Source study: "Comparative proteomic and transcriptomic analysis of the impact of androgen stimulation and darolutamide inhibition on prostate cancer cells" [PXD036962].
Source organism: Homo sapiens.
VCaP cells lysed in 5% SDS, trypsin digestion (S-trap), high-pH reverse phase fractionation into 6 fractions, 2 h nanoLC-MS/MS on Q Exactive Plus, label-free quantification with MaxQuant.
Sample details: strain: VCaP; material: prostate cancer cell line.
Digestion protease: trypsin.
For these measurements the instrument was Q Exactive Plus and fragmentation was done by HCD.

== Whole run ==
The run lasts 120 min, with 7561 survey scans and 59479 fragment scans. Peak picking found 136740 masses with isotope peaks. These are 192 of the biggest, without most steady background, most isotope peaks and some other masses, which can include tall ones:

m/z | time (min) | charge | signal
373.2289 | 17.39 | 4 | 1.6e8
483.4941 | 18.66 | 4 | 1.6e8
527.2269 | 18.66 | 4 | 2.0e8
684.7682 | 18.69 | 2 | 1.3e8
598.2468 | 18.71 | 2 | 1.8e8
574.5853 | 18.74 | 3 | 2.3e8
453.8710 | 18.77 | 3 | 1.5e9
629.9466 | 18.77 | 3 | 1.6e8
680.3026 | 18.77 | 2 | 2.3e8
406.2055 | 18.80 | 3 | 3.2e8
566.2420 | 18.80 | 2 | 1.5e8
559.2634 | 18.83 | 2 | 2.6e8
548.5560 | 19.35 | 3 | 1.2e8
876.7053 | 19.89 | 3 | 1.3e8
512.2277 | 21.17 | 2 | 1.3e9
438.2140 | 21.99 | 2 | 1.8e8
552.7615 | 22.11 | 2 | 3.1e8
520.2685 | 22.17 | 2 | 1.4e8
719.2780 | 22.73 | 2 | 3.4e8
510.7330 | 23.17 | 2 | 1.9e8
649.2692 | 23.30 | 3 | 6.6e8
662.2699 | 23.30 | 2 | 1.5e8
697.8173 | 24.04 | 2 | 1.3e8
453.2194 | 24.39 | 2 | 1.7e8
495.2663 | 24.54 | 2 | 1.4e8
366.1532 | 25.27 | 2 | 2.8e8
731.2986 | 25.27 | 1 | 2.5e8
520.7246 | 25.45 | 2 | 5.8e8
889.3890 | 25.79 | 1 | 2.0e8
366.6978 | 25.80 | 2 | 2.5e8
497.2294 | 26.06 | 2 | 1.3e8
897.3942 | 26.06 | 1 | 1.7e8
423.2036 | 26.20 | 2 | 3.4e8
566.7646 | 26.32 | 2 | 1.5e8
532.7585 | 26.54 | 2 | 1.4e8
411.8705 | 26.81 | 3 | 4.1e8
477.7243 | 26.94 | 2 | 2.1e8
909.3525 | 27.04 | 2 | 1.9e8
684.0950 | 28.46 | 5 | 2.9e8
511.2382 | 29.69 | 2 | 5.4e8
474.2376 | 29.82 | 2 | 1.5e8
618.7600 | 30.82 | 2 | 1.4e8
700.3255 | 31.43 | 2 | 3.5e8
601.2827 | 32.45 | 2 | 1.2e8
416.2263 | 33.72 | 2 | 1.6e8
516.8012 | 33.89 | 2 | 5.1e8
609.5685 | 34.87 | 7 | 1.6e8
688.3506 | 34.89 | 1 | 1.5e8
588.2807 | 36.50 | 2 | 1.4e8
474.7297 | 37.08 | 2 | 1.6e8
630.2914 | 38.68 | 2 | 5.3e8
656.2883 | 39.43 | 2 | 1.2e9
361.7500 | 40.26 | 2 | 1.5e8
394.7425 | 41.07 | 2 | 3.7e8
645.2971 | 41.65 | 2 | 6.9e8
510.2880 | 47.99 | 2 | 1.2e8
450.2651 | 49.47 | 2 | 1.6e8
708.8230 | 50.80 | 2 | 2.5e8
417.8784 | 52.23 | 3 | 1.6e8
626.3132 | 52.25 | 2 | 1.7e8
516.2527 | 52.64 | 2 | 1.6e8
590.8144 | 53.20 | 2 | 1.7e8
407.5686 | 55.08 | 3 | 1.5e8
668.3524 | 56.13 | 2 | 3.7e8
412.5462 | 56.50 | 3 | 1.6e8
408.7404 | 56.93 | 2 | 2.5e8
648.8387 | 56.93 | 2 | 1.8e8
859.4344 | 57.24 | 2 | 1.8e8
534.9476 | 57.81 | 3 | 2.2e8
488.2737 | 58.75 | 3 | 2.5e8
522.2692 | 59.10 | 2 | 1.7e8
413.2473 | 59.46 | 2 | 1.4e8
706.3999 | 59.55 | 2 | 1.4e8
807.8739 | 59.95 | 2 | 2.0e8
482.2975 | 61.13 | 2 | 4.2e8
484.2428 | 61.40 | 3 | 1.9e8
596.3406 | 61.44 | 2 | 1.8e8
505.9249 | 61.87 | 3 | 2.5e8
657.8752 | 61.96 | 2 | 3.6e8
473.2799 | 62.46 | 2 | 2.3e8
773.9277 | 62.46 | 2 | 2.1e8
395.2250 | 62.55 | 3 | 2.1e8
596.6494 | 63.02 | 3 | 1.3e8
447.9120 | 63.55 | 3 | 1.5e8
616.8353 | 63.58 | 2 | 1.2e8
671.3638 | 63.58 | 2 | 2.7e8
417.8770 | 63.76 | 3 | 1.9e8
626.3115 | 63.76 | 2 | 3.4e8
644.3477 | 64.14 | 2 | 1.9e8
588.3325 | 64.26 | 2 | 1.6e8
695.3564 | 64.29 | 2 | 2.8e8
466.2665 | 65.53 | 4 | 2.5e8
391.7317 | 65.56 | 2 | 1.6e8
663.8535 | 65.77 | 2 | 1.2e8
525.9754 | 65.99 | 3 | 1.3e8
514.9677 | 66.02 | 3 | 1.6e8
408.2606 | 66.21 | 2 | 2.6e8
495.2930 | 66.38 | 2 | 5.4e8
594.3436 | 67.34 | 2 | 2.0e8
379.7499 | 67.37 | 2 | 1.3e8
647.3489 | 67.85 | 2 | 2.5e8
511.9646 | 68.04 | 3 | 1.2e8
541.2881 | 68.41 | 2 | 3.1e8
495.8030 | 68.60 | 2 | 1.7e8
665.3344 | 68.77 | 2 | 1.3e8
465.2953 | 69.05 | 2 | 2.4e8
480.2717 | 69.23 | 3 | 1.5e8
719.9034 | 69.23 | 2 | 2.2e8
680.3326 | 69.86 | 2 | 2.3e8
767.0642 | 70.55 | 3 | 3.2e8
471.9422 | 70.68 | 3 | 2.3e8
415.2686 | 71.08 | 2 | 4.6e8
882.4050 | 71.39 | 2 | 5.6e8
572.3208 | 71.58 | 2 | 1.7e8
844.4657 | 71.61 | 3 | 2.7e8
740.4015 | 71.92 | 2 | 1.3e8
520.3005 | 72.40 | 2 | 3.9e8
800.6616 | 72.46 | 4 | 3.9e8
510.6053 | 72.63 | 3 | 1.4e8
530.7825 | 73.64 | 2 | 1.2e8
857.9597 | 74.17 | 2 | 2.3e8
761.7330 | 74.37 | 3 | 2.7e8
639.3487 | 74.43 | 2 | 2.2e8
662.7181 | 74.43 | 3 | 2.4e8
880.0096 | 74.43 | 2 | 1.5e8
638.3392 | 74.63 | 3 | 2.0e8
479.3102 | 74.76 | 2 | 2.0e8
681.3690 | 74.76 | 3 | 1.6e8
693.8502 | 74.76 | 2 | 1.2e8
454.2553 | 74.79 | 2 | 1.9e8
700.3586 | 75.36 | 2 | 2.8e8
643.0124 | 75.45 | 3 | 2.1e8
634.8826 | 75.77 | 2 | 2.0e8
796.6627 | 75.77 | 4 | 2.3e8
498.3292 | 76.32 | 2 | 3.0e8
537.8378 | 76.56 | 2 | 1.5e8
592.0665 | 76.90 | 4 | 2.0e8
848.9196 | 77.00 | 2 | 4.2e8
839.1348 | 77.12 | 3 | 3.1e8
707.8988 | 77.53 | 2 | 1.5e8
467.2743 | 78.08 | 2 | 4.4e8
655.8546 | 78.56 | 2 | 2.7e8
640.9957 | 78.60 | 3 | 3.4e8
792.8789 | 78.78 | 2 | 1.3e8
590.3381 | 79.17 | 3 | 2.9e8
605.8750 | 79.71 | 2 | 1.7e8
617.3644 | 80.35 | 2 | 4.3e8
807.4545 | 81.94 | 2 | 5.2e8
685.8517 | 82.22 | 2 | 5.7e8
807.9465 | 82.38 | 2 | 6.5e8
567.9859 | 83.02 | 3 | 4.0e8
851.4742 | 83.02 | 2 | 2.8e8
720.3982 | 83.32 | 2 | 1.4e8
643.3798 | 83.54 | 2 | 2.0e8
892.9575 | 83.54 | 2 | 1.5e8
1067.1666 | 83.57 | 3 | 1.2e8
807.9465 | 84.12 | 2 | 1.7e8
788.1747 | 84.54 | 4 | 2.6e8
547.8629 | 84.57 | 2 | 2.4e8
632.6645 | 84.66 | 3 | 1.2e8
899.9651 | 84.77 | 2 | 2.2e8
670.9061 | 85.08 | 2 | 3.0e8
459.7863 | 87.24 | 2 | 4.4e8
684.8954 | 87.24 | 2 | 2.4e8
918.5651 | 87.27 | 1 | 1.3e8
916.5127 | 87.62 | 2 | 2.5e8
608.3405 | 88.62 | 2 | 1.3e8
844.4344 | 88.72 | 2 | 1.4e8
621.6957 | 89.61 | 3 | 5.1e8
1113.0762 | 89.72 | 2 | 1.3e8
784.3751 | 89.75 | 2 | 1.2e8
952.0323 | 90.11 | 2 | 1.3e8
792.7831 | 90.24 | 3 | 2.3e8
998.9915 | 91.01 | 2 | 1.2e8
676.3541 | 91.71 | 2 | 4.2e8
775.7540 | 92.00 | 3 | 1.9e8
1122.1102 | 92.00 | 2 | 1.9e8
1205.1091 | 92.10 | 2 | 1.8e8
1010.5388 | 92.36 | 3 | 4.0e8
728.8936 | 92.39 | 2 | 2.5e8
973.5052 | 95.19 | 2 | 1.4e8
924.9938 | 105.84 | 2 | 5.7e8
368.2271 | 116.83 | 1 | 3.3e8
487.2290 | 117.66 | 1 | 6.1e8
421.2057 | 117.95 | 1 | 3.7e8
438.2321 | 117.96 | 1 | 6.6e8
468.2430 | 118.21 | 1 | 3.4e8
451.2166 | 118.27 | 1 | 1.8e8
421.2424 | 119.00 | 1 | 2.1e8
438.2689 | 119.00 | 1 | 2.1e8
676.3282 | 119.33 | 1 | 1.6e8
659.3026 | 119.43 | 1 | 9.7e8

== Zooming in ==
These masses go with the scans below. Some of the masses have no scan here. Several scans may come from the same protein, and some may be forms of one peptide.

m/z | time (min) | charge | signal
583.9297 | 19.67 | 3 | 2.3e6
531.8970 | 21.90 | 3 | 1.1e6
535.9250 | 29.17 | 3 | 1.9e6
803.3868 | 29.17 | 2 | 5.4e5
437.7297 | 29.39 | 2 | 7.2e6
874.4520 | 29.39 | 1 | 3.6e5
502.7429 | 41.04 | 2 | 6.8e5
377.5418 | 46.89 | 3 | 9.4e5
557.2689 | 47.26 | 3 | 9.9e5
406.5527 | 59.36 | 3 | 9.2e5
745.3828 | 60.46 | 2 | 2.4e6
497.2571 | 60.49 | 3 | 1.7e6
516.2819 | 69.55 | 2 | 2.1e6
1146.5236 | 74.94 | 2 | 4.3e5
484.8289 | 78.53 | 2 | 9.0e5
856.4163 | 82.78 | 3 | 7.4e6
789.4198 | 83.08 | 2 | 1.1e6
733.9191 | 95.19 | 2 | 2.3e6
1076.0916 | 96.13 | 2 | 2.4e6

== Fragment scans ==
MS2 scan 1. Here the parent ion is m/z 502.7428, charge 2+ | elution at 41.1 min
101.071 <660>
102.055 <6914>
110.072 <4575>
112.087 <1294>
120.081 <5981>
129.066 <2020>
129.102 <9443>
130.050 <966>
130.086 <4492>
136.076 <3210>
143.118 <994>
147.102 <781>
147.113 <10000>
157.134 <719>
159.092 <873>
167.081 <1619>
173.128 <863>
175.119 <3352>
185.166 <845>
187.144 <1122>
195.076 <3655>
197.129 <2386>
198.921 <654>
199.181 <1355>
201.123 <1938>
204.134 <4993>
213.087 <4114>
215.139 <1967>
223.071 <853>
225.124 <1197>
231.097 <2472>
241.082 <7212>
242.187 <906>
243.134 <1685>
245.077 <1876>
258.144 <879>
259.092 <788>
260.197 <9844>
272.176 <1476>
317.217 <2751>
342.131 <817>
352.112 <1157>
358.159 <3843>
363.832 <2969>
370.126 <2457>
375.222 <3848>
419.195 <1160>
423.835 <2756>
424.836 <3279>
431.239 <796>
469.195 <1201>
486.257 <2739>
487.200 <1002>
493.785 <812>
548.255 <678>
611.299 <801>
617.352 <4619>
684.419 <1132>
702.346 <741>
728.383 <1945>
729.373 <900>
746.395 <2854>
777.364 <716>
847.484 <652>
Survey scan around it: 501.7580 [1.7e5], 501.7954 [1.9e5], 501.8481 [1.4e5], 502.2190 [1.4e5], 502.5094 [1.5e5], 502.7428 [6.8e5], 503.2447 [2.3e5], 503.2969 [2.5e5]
What each peak is: a1 102.055 | y1-H2O 129.102 | y1-NH3 130.086 | y1 147.113 | a2 231.097 | b2-H2O 241.082 | y2-H2O 242.187 | b2 259.092 | y2 260.197 | internal LED 358.159 | b3-H2O 370.126 | y3 375.222 | y4-H2O 486.257 | internal ELED 487.200 | y5 617.352 | y6-H2O 728.383 | y6-NH3 729.373 | y6 746.395
Peptide call: EEELEDIK
ID confidence: 99%

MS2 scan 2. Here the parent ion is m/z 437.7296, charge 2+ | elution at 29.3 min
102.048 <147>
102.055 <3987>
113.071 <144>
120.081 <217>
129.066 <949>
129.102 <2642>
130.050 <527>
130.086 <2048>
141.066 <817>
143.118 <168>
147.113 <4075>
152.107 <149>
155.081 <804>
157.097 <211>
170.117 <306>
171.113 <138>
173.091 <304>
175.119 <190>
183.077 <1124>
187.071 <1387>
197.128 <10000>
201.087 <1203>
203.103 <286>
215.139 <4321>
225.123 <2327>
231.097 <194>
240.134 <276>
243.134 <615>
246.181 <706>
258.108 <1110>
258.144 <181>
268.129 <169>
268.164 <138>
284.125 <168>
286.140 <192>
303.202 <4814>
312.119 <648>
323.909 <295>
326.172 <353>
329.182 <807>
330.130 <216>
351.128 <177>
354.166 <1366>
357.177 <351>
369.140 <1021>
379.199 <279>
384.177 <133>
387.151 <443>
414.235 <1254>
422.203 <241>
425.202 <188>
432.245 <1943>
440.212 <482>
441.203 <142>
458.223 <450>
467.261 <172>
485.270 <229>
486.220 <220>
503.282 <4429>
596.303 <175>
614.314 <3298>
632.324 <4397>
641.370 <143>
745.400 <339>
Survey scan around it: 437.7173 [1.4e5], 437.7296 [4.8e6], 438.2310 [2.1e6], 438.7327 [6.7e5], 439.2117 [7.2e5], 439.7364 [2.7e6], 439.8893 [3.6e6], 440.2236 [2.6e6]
What each peak is: a1 102.055 | y1-H2O 129.102 | y1-NH3 130.086 | y1 147.113 | internal GV 157.097 | internal EA-CO 173.091 | internal EA-H2O 183.077 | internal EG 187.071 | internal EA 201.087 | a2 215.139 | b2-H2O 225.123 | b2 243.134 | y2 246.181 | internal AEG 258.108 | internal EGV-H2O 268.129 | internal EGV 286.140 | y3 303.202 | internal EAE-H2O 312.119 | internal EAE 330.130 | b3-H2O 354.166 | internal AEGV 357.177 | internal EAEG 387.151 | y4-H2O 414.235 | b4-H2O 425.202 | y4 432.245 | y5-H2O 485.270 | y5 503.282 | y6-H2O 614.314 | y6 632.324
Peptide call: ELEAEGVK
ID confidence: 99%

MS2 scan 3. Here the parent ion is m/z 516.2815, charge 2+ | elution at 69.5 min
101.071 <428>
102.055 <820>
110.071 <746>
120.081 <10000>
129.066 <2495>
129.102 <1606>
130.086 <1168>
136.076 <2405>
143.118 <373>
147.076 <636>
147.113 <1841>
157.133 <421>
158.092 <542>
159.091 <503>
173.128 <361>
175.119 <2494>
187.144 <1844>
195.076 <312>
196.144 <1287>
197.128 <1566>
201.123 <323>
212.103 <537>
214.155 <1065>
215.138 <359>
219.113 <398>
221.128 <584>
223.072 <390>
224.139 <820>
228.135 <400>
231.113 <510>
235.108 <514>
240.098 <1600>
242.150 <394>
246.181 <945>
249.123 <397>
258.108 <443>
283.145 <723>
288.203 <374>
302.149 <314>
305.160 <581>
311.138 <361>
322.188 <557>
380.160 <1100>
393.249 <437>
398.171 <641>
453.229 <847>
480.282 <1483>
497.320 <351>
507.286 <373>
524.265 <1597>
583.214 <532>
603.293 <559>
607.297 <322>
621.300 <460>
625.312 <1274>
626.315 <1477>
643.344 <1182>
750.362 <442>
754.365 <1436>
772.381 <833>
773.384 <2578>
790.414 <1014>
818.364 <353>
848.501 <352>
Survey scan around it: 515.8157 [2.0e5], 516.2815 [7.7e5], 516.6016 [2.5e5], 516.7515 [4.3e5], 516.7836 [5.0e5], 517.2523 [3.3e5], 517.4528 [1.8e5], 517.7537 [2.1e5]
What each peak is: a1 101.071 | imm F 120.081 | y1-H2O 129.102 | y1-NH3 130.086 | imm Y 136.076 | y1 147.113 | a2 214.155 | b2-H2O 224.139 | internal SF 235.108 | b2 242.150 | y2 246.181 | internal FY-CO 283.145 | internal FY 311.138 | internal FYS-H2O 380.160 | y3 393.249 | internal FYS 398.171 | y4 480.282 | b5-H2O 621.300 | y5-NH3 626.315 | y5 643.344 | y6-NH3 773.384 | y6 790.414
Peptide call: QLFYSFVK
ID confidence: 99%

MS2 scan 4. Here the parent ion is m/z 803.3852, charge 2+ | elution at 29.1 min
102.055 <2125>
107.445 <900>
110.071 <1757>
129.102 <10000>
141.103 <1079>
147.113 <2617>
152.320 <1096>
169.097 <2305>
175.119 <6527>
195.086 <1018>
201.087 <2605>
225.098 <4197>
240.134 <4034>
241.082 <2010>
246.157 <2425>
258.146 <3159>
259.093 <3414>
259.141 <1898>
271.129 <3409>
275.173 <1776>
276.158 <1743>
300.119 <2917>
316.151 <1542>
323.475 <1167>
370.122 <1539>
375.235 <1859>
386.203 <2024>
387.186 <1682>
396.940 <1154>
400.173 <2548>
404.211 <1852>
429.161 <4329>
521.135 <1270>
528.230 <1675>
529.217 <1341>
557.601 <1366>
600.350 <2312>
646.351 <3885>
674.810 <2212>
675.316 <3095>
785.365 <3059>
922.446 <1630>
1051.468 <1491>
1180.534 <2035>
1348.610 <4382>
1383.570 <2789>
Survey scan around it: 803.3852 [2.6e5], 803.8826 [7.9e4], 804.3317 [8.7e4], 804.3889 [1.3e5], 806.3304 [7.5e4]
What each peak is: imm E 102.055 | y1 175.119 | b2-H2O 240.134 | b2 258.146 | y3 375.235 | y12++ 674.810 | y12++ M+1 675.316 | y8 922.446 | y10 1180.534 | y12 1348.610
Peptide call: KEPAEESTTEESLR
ID confidence: 90%

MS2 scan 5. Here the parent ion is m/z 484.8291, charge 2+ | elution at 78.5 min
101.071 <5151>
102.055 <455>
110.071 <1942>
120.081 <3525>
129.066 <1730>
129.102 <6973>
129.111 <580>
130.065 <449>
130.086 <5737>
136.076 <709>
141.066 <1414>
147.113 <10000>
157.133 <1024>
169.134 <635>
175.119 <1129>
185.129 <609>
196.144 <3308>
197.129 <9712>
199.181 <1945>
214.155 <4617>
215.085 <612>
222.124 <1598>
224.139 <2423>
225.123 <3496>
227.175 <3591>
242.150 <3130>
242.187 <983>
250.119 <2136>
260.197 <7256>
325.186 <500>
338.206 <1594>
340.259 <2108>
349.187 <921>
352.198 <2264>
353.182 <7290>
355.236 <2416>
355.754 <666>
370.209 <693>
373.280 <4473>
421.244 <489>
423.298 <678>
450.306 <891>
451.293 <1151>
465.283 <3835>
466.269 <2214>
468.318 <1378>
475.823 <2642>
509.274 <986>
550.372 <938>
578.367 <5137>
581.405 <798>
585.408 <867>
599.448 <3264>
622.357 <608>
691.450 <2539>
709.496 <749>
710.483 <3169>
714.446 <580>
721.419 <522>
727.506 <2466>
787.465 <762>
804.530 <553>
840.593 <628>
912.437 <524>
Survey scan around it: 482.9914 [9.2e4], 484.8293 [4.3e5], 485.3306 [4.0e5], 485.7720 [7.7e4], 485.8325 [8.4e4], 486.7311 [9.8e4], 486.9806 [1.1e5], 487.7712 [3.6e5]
What each peak is: a1 101.071 | y1-H2O 129.102 | y1-NH3 130.086 | y1 147.113 | internal LL-CO 199.181 | a2 214.155 | b2-H2O 224.139 | b2-NH3 225.123 | internal LL 227.175 | b2 242.150 | y2-H2O 242.187 | y2 260.197 | internal LLL 340.259 | b3-H2O 352.198 | b3-NH3 353.182 | internal LQL 355.236 | b3 370.209 | y3 373.280 | b4-H2O 465.283 | b4-NH3 466.269 | internal LQLL 468.318 | precursor-H2O++ 475.823 | b5-H2O 578.367 | y5 599.448 | b6-H2O 691.450 | y6-NH3 710.483 | y6 727.506 | b7-H2O 804.530 | y7 840.593
Peptide call: QLQLLLLK
ID confidence: 65%
Competing matches: QLQLILLK (35%)
I/L variants: identical fragment masses.

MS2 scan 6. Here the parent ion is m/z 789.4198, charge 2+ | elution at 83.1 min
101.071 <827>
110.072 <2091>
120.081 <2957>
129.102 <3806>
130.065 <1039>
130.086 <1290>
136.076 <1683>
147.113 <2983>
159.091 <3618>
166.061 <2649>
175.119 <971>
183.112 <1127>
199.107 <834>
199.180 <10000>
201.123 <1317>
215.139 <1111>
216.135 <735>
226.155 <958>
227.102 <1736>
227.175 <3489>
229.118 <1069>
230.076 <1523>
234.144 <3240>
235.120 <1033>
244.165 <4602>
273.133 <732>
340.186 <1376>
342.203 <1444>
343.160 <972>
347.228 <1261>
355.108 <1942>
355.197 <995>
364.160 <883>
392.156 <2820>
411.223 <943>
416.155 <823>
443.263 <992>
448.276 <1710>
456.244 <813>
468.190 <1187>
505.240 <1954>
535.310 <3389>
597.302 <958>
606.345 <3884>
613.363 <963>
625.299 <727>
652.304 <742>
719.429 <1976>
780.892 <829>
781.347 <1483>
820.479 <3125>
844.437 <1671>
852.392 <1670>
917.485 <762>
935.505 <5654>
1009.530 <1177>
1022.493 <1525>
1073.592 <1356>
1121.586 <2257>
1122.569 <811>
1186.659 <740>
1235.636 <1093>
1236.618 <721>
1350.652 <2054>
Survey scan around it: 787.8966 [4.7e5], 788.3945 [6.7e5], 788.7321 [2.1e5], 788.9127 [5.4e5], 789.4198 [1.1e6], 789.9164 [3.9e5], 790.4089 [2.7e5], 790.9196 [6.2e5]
What each peak is: imm Q 101.071 | imm H 110.072 | imm F 120.081 | y1-H2O 129.102 | y1-NH3 130.086 | y1 147.113 | b1 166.061 | y2-H2O 226.155 | a2 235.120 | y2 244.165 | internal PEL 340.186 | y3-NH3 355.197 | a3 364.160 | b3 392.156 | y4 443.263 | b4 505.240 | y6 613.363 | b5 652.304 | precursor-NH3++ 780.892 | b6 781.347 | b7 852.392 | b9 1022.493 | y10 1073.592
Peptide call: (+27.99)-HPELFEALGIAQPK
ID confidence: 85%
Probable co-eluting peptide: LLDNWDTLASTLSK (2+), giving b2 227.175 | y2 234.144 | b3 342.203 | y3 347.228 | y4 448.276 | b4 456.244 | y5 535.310 | y6 606.345 | y7 719.429 | y8 820.479 | y9 935.505 | y10 1121.586 | y12 1350.652

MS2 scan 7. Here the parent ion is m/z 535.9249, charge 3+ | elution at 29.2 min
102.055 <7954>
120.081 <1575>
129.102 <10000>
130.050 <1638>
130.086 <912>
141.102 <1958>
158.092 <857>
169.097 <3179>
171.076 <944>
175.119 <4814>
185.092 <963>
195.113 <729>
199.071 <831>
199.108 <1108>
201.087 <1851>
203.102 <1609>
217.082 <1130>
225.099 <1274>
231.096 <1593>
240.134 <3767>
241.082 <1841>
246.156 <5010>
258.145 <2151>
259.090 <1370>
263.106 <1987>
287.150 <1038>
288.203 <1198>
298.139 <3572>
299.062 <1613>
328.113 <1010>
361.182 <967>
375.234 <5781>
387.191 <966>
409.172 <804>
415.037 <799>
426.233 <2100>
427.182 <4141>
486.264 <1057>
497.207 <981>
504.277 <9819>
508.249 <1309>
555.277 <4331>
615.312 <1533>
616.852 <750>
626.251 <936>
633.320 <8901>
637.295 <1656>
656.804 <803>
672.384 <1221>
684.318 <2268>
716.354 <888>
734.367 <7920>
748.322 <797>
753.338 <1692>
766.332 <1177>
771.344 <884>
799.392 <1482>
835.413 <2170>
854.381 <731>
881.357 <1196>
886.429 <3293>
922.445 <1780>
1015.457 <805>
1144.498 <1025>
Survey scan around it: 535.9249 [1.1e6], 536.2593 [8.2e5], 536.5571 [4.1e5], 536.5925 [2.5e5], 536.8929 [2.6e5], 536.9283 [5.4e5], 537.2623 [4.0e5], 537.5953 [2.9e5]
Same neutral mass as scan 4, at another charge and at about the same time. Shared peaks include scan 4's b2, y1, y3 and y8.
What each peak is: imm E 102.055 | y1-NH3 158.092 | b3-H2O++ 169.097 | y1 175.119 | internal TT-H2O 185.092 | internal ES-H2O 199.071 | internal AE 201.087 | internal TT 203.102 | internal ES 217.082 | internal TE 231.096 | b2-H2O 240.134 | internal EE-H2O 241.082 | b2 258.145 | internal EE 259.090 | y2 288.203 | internal EPA 298.139 | y3 375.234 | b4 426.233 | internal EPAE 427.182 | y4-H2O 486.264 | y4 504.277 | b5 555.277 | y5-H2O 615.312 | y5 633.320 | b6 684.318 | y6-H2O 716.354 | y6 734.367 | b7-H2O 753.338 | b7 771.344 | y7 835.413 | b8-H2O 854.381 | y8 922.445
Peptide call: KEPAEESTTEESLR
ID confidence: 99%

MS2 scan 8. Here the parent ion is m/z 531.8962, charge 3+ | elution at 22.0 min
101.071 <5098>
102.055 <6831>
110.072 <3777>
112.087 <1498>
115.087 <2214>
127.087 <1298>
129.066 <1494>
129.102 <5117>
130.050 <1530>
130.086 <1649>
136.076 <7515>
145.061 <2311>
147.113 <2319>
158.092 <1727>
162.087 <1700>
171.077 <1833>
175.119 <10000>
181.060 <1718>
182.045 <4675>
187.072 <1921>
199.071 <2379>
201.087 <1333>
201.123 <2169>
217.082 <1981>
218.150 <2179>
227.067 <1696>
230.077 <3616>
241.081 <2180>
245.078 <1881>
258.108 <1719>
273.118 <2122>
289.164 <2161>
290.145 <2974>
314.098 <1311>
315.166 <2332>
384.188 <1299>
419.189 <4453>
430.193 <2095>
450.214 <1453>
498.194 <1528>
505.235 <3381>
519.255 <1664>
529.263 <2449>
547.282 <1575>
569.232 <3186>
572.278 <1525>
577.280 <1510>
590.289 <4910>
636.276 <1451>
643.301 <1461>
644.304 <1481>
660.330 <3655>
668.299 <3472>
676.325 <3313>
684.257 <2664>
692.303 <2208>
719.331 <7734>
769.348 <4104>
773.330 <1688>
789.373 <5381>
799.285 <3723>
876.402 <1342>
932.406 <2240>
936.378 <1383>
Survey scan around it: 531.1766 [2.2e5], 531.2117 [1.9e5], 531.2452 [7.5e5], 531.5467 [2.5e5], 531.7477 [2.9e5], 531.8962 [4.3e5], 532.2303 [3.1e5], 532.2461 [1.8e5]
What each peak is: imm E 102.055 | y1-H2O 129.102 | y1-NH3 130.086 | y1 147.113 | y2-NH3 201.123 | y2 218.150 | b3 315.166 | b4 430.193 | b5 529.263 | y5 577.280 | y6 692.303 | b7 773.330 | y8 936.378
Peptide call: KDADVEDEDTEEAK
ID confidence: 90%
Probable co-eluting peptide: ADAEEEAATR (2+), giving y1 175.119 | b2 187.072 | b3 258.108 | y5 547.282 | y6 676.325 | y8 876.402

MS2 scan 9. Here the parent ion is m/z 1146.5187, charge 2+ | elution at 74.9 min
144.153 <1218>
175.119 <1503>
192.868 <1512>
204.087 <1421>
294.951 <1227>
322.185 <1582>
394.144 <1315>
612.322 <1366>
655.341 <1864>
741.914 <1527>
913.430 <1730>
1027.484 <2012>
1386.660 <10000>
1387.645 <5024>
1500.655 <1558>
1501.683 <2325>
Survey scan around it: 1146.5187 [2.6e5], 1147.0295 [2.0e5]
What each peak is: y1 175.119 | y2 322.185 | b3 394.144 | y5 655.341 | y7 913.430 | y8 1027.484 | y11 1386.660
Peptide call: M(+15.99)VM(+15.99)NNGLNPVYNEESFVFR
ID confidence: 90%

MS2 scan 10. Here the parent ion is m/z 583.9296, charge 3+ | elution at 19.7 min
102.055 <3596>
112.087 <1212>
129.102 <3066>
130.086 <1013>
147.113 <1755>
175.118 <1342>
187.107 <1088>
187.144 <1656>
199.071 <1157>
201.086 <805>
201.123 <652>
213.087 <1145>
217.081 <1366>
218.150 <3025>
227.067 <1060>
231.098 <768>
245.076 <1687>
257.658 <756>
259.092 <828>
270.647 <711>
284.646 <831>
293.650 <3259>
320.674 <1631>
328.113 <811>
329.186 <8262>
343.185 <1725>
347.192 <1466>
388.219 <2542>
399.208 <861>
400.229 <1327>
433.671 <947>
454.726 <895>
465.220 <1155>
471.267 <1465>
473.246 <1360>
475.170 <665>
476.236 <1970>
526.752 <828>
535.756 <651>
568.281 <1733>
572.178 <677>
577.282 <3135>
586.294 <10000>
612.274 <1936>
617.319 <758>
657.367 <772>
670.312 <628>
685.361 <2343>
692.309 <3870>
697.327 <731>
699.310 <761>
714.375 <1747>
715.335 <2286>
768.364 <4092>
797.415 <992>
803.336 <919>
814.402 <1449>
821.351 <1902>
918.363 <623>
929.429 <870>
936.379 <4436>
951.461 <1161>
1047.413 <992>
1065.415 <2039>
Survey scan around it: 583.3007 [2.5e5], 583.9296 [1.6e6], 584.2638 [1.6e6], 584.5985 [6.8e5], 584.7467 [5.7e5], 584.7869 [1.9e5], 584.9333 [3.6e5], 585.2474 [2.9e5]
Compared with scan 8, the neutral mass is about 156.10 Da heavier. The peaks in common include scan 8's y1, y2, y5, y6 and y8. Shifted by that mass: scan 8's b3 to 471.267 (b4 here), b4 to 586.294 (b5 here), b5 to 685.361 (b6 here), b7 to 929.429 (b8 here).
What each peak is: imm E 102.055 | imm R-NH3 112.087 | y1-H2O 129.102 | y1-NH3 130.086 | y1 147.113 | internal DT-H2O 199.071 | internal EA 201.086 | y2-NH3 201.123 | internal TE-H2O 213.087 | internal DT 217.081 | y2 218.150 | internal ED-H2O 227.067 | internal TE 231.098 | internal ED 245.076 | internal EE 259.092 | b5-H2O++ 284.646 | b5++ 293.650 | b6++ 343.185 | y3 347.192 | b3 400.229 | b8++ 465.220 | b4 471.267 | internal EDTE 475.170 | y4 476.236 | b5-H2O 568.281 | y5 577.282 | b5 586.294 | a6 657.367 | b6 685.361 | y6 692.309 | y7-H2O 803.336 | b7 814.402 | y7 821.351 | y8-H2O 918.363 | b8 929.429 | y8 936.379 | y9-H2O 1047.413 | y9 1065.415
Peptide call: RKDADVEDEDTEEAK
ID confidence: 99%

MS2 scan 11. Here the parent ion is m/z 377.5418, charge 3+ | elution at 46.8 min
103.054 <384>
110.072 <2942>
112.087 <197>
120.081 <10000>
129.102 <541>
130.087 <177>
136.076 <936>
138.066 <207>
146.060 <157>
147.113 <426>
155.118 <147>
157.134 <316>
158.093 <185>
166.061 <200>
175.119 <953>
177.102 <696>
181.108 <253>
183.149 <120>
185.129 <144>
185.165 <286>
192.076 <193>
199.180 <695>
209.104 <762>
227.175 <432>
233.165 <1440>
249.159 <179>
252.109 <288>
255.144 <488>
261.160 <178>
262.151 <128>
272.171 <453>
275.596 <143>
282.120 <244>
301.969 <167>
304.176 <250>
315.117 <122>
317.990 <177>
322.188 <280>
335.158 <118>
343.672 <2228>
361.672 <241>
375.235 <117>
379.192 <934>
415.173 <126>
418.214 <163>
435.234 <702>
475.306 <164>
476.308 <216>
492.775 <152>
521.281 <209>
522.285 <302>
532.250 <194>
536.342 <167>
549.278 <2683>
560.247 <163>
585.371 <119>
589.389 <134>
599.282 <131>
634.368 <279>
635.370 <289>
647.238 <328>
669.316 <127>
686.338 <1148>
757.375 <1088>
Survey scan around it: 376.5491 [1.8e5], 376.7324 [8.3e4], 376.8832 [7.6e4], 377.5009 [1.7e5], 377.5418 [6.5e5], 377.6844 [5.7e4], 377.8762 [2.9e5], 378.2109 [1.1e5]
What each peak is: imm H 110.072 | imm R-NH3 112.087 | imm F 120.081 | imm Y 136.076 | internal LA-CO 157.134 | y1-NH3 158.093 | y1 175.119 | internal AH-CO 181.108 | internal LA 185.129 | internal LL-CO 199.180 | internal AH 209.104 | internal LL 227.175 | a2 233.165 | internal HN 252.109 | y2-NH3 255.144 | b2 261.160 | y2 272.171 | internal LAH 322.188 | y5-NH3++ 335.158 | y5++ 343.672 | y6++ 379.192 | internal HNY 415.173 | y3 435.234 | y4-NH3 532.250 | y4 549.278 | y5-NH3 669.316 | y5 686.338 | y6 757.375
Peptide call: FLLAHNYPR
ID confidence: 99%

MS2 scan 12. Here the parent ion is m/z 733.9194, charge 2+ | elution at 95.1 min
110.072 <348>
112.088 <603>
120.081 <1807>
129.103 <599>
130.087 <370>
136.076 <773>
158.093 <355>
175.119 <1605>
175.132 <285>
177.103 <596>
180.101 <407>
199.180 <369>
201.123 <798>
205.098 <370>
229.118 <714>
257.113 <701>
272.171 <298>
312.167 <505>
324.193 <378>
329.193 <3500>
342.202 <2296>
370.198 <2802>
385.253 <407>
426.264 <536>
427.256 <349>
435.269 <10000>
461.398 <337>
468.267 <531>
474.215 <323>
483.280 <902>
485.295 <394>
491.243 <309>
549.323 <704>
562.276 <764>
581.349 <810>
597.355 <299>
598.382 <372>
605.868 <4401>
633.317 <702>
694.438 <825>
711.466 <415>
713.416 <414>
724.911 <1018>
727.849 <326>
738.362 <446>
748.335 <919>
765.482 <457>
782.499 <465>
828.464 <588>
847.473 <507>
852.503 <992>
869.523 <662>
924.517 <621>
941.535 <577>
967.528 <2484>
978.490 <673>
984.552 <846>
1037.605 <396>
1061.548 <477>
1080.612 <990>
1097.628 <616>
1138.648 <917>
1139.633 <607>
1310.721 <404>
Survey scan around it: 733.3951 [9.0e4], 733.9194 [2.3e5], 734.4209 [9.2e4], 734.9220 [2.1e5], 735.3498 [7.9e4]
What each peak is: imm R-NH3 112.088 | y1-NH3 158.093 | y1 175.119 | a2 229.118 | b2 257.113 | y3-NH3 312.167 | y3 329.193 | a3 342.202 | b3 370.198 | y8-H2O++ 426.264 | y8++ 435.269 | y4-NH3 468.267 | b4 483.280 | y4 485.295 | y10++ 549.323 | y5-NH3 581.349 | y11-NH3++ 597.355 | y5 598.382 | y11++ 605.868 | y6-NH3 694.438 | y6 711.466 | precursor-H2O++ 724.911 | b7-H2O 738.362 | y7 782.499 | y8-NH3 852.503 | y8 869.523 | y9-NH3 967.528 | y9 984.552 | y10-NH3 1080.612 | b10 1138.648
Peptide call: (+27.99)-IDILDSALLRPGR
ID confidence: 85%

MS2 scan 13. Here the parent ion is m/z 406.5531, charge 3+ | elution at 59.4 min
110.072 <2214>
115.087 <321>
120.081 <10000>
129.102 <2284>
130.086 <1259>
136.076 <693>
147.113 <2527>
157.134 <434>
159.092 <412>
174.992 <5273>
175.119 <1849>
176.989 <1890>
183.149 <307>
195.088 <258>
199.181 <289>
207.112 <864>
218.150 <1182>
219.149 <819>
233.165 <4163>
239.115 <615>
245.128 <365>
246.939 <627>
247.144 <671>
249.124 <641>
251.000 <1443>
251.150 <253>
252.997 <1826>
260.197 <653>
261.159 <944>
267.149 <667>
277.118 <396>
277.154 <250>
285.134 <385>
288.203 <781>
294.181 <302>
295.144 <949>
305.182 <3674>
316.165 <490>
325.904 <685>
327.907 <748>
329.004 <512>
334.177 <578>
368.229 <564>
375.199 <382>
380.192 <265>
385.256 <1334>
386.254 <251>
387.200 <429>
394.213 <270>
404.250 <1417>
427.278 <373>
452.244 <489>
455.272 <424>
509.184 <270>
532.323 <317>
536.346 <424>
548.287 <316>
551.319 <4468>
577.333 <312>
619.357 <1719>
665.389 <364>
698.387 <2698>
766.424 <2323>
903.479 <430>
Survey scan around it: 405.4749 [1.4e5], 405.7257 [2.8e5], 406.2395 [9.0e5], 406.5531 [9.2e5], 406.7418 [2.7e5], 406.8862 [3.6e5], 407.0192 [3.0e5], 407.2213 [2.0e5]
What each peak is: imm H 110.072 | imm F 120.081 | y1 175.119 | y2 288.203 | y3-NH3 368.229 | y6-NH3++ 375.199 | y3 385.256 | y7++ 452.244 | y4 532.323 | y5 619.357 | y6 766.424 | y7 903.479
Peptide call: VNTHFSFPLR
ID confidence: 99%

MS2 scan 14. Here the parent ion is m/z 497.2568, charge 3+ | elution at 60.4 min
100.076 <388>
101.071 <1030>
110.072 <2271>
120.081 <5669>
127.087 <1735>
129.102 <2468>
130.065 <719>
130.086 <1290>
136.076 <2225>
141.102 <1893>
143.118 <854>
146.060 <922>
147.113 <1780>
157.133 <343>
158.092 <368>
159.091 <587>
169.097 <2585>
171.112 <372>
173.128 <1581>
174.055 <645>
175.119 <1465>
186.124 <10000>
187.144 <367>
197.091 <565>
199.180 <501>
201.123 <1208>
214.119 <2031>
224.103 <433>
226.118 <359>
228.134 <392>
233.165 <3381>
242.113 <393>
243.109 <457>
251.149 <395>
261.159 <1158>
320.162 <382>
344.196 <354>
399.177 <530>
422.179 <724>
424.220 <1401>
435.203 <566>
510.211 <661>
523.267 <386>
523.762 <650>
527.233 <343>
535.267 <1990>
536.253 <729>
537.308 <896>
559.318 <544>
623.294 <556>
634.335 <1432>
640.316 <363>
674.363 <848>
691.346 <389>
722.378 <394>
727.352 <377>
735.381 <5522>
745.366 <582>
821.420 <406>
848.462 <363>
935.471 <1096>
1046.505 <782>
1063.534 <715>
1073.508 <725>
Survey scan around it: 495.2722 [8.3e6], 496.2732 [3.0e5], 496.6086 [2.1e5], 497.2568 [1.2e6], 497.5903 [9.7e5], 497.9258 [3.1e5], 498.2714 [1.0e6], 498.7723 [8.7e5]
What each peak is: imm Q 101.071 | imm H 110.072 | imm F 120.081 | y1-H2O 129.102 | y1-NH3 130.086 | y1 147.113 | imm W 159.091 | y2++ 169.097 | internal IS-CO 173.128 | a2 186.124 | b2-NH3 197.091 | internal IS 201.123 | b2 214.119 | internal VQ 228.134 | internal QN 243.109 | internal HI 251.149 | y2-NH3 320.162 | internal NFH 399.177 | y3 424.220 | y8-H2O++ 523.267 | y8-NH3++ 523.762 | internal QNFH 527.233 | y4 537.308 | y5 674.363 | y7 935.471 | y8-NH3 1046.505 | y8 1063.534
Peptide call: NVNVQNFHISW(+3.99)K
ID confidence: 90%

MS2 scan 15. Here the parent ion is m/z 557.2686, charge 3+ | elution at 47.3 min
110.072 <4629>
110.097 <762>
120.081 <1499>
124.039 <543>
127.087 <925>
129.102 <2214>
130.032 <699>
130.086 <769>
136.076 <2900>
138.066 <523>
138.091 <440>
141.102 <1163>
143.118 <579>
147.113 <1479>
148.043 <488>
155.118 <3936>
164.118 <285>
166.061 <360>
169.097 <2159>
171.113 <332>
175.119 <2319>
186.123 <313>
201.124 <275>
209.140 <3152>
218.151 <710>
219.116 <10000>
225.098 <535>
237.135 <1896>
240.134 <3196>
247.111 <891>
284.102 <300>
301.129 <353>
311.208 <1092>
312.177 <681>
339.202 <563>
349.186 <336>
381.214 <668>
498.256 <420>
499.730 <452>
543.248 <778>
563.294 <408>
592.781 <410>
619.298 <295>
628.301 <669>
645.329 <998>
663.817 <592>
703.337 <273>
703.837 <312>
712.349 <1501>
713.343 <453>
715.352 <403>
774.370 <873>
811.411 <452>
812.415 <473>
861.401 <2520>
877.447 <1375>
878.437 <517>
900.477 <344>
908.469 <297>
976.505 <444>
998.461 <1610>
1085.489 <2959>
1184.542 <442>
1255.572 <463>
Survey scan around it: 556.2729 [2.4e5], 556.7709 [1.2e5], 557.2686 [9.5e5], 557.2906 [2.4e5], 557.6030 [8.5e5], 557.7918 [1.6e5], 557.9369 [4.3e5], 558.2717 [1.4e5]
What each peak is: imm H 110.072 | imm F 120.081 | internal PA-CO 141.102 | internal AV-CO 143.118 | internal PA 169.097 | internal AV 171.113 | y1 175.119 | a2 219.116 | internal SH 225.098 | internal PAA 240.134 | b2 247.111 | y2 312.177 | internal VPAA 339.202 | y3 498.256 | y7++ 499.730 | y8++ 543.248 | internal PAAVSH 563.294 | y9++ 592.781 | y10-H2O++ 619.298 | y10++ 628.301 | y4 645.329 | y11++ 663.817 | y12-H2O++ 703.337 | y12-NH3++ 703.837 | y12++ 712.349 | y5 774.370 | y6 861.401 | y7 998.461 | y8 1085.489 | y9 1184.542 | y10 1255.572
Peptide call: M(+15.99)VPAAVSHSEFWHR
ID confidence: 99%

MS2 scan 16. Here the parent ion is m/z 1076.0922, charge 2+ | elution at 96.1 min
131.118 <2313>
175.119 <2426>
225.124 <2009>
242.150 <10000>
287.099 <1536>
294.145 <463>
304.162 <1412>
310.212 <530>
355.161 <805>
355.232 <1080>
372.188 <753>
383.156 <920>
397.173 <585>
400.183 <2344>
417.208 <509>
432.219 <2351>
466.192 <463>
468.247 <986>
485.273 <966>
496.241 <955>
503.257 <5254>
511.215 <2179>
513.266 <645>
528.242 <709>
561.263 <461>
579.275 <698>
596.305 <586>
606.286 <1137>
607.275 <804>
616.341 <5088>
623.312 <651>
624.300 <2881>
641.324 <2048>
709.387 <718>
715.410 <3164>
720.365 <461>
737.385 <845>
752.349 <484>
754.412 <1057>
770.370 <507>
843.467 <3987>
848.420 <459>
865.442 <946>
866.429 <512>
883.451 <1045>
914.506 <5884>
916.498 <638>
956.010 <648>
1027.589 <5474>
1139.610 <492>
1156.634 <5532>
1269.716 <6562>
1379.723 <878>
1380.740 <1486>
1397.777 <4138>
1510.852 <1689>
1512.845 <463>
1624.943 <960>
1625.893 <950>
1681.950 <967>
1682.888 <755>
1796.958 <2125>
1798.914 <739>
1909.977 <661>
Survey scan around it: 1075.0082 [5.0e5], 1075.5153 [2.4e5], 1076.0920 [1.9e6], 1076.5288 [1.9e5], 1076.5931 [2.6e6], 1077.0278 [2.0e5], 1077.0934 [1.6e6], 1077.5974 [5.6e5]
What each peak is: y1 175.119 | b2-NH3 225.124 | b2 242.150 | y2 304.162 | b3 355.232 | y3 432.219 | y4 503.257 | y5 616.341 | b6-NH3 623.312 | y6 715.410 | y7 843.467 | y8 914.506 | y9 1027.589 | y10-NH3 1139.610 | y10 1156.634 | y11 1269.716 | y12-NH3 1380.740 | y12 1397.777 | y13 1510.852
Peptide call: LQLNGNLQLELAQVLAQER with an M+1 precursor
ID confidence: 90%

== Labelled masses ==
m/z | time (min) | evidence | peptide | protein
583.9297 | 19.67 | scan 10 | RKDADVEDEDTEEAK | AQR
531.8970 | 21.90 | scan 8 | KDADVEDEDTEEAK | AQR
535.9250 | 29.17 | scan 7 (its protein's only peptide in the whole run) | KEPAEESTTEESLR | ZFYVE9 (rests on one peptide)
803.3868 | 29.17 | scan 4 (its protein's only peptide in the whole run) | KEPAEESTTEESLR | ZFYVE9 (rests on one peptide)
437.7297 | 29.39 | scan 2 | ELEAEGVK | MICAL1
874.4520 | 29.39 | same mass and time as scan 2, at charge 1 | ELEAEGVK | MICAL1
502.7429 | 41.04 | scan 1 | EEELEDIK | USP34
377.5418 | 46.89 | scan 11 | FLLAHNYPR | USP34
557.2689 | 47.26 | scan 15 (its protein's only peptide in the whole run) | M(+15.99)VPAAVSHSEFWHR | BSDC1 (rests on one peptide)
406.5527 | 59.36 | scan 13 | VNTHFSFPLR | USP34
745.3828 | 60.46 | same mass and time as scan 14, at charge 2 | NVNVQNFHISW(+3.99)K | ACTN4
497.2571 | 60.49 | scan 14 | NVNVQNFHISW(+3.99)K | ACTN4
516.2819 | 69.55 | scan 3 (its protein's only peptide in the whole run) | QLFYSFVK | CASD1 (rests on one peptide)
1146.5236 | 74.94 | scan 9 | M(+15.99)VM(+15.99)NNGLNPVYNEESFVFR | PLCB4
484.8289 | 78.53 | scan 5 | QLQLLLLK (I or L uncertain) | MICAL1 (or a close relative)
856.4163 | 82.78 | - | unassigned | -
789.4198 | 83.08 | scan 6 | (+27.99)-HPELFEALGIAQPK | PSMC5
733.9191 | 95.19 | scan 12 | (+27.99)-IDILDSALLRPGR | PSMC5
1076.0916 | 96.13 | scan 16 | LQLNGNLQLELAQVLAQER with an M+1 precursor | -

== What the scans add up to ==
- Scans 1, 11 and 13: 3 peptides of Ubiquitin carboxyl-terminal hydrolase 34 (USP34, Q70CQ2). These scans cover residues 2103-2112, 2671-2679 and 2915-2922 of its 3546 residues.
- Scans 2 and 5: 2 peptides of [F-actin]-monooxygenase MICAL1 (MICAL1, Q8TDZ2). These scans cover residues 159-166 and 944-951 of its 1067 residues. 1 of the peptides could also come from a close relative.
- Scans 6 and 12: 2 peptides of 26S proteasome regulatory subunit 8 (PSMC5, P62195). These scans cover residues 171-184 and 298-310 of its 406 residues.
- Scans 8 and 10: 2 peptides of RNA helicase aquarius (AQR, O60306). These scans cover residues 761-775 of its 1485 residues.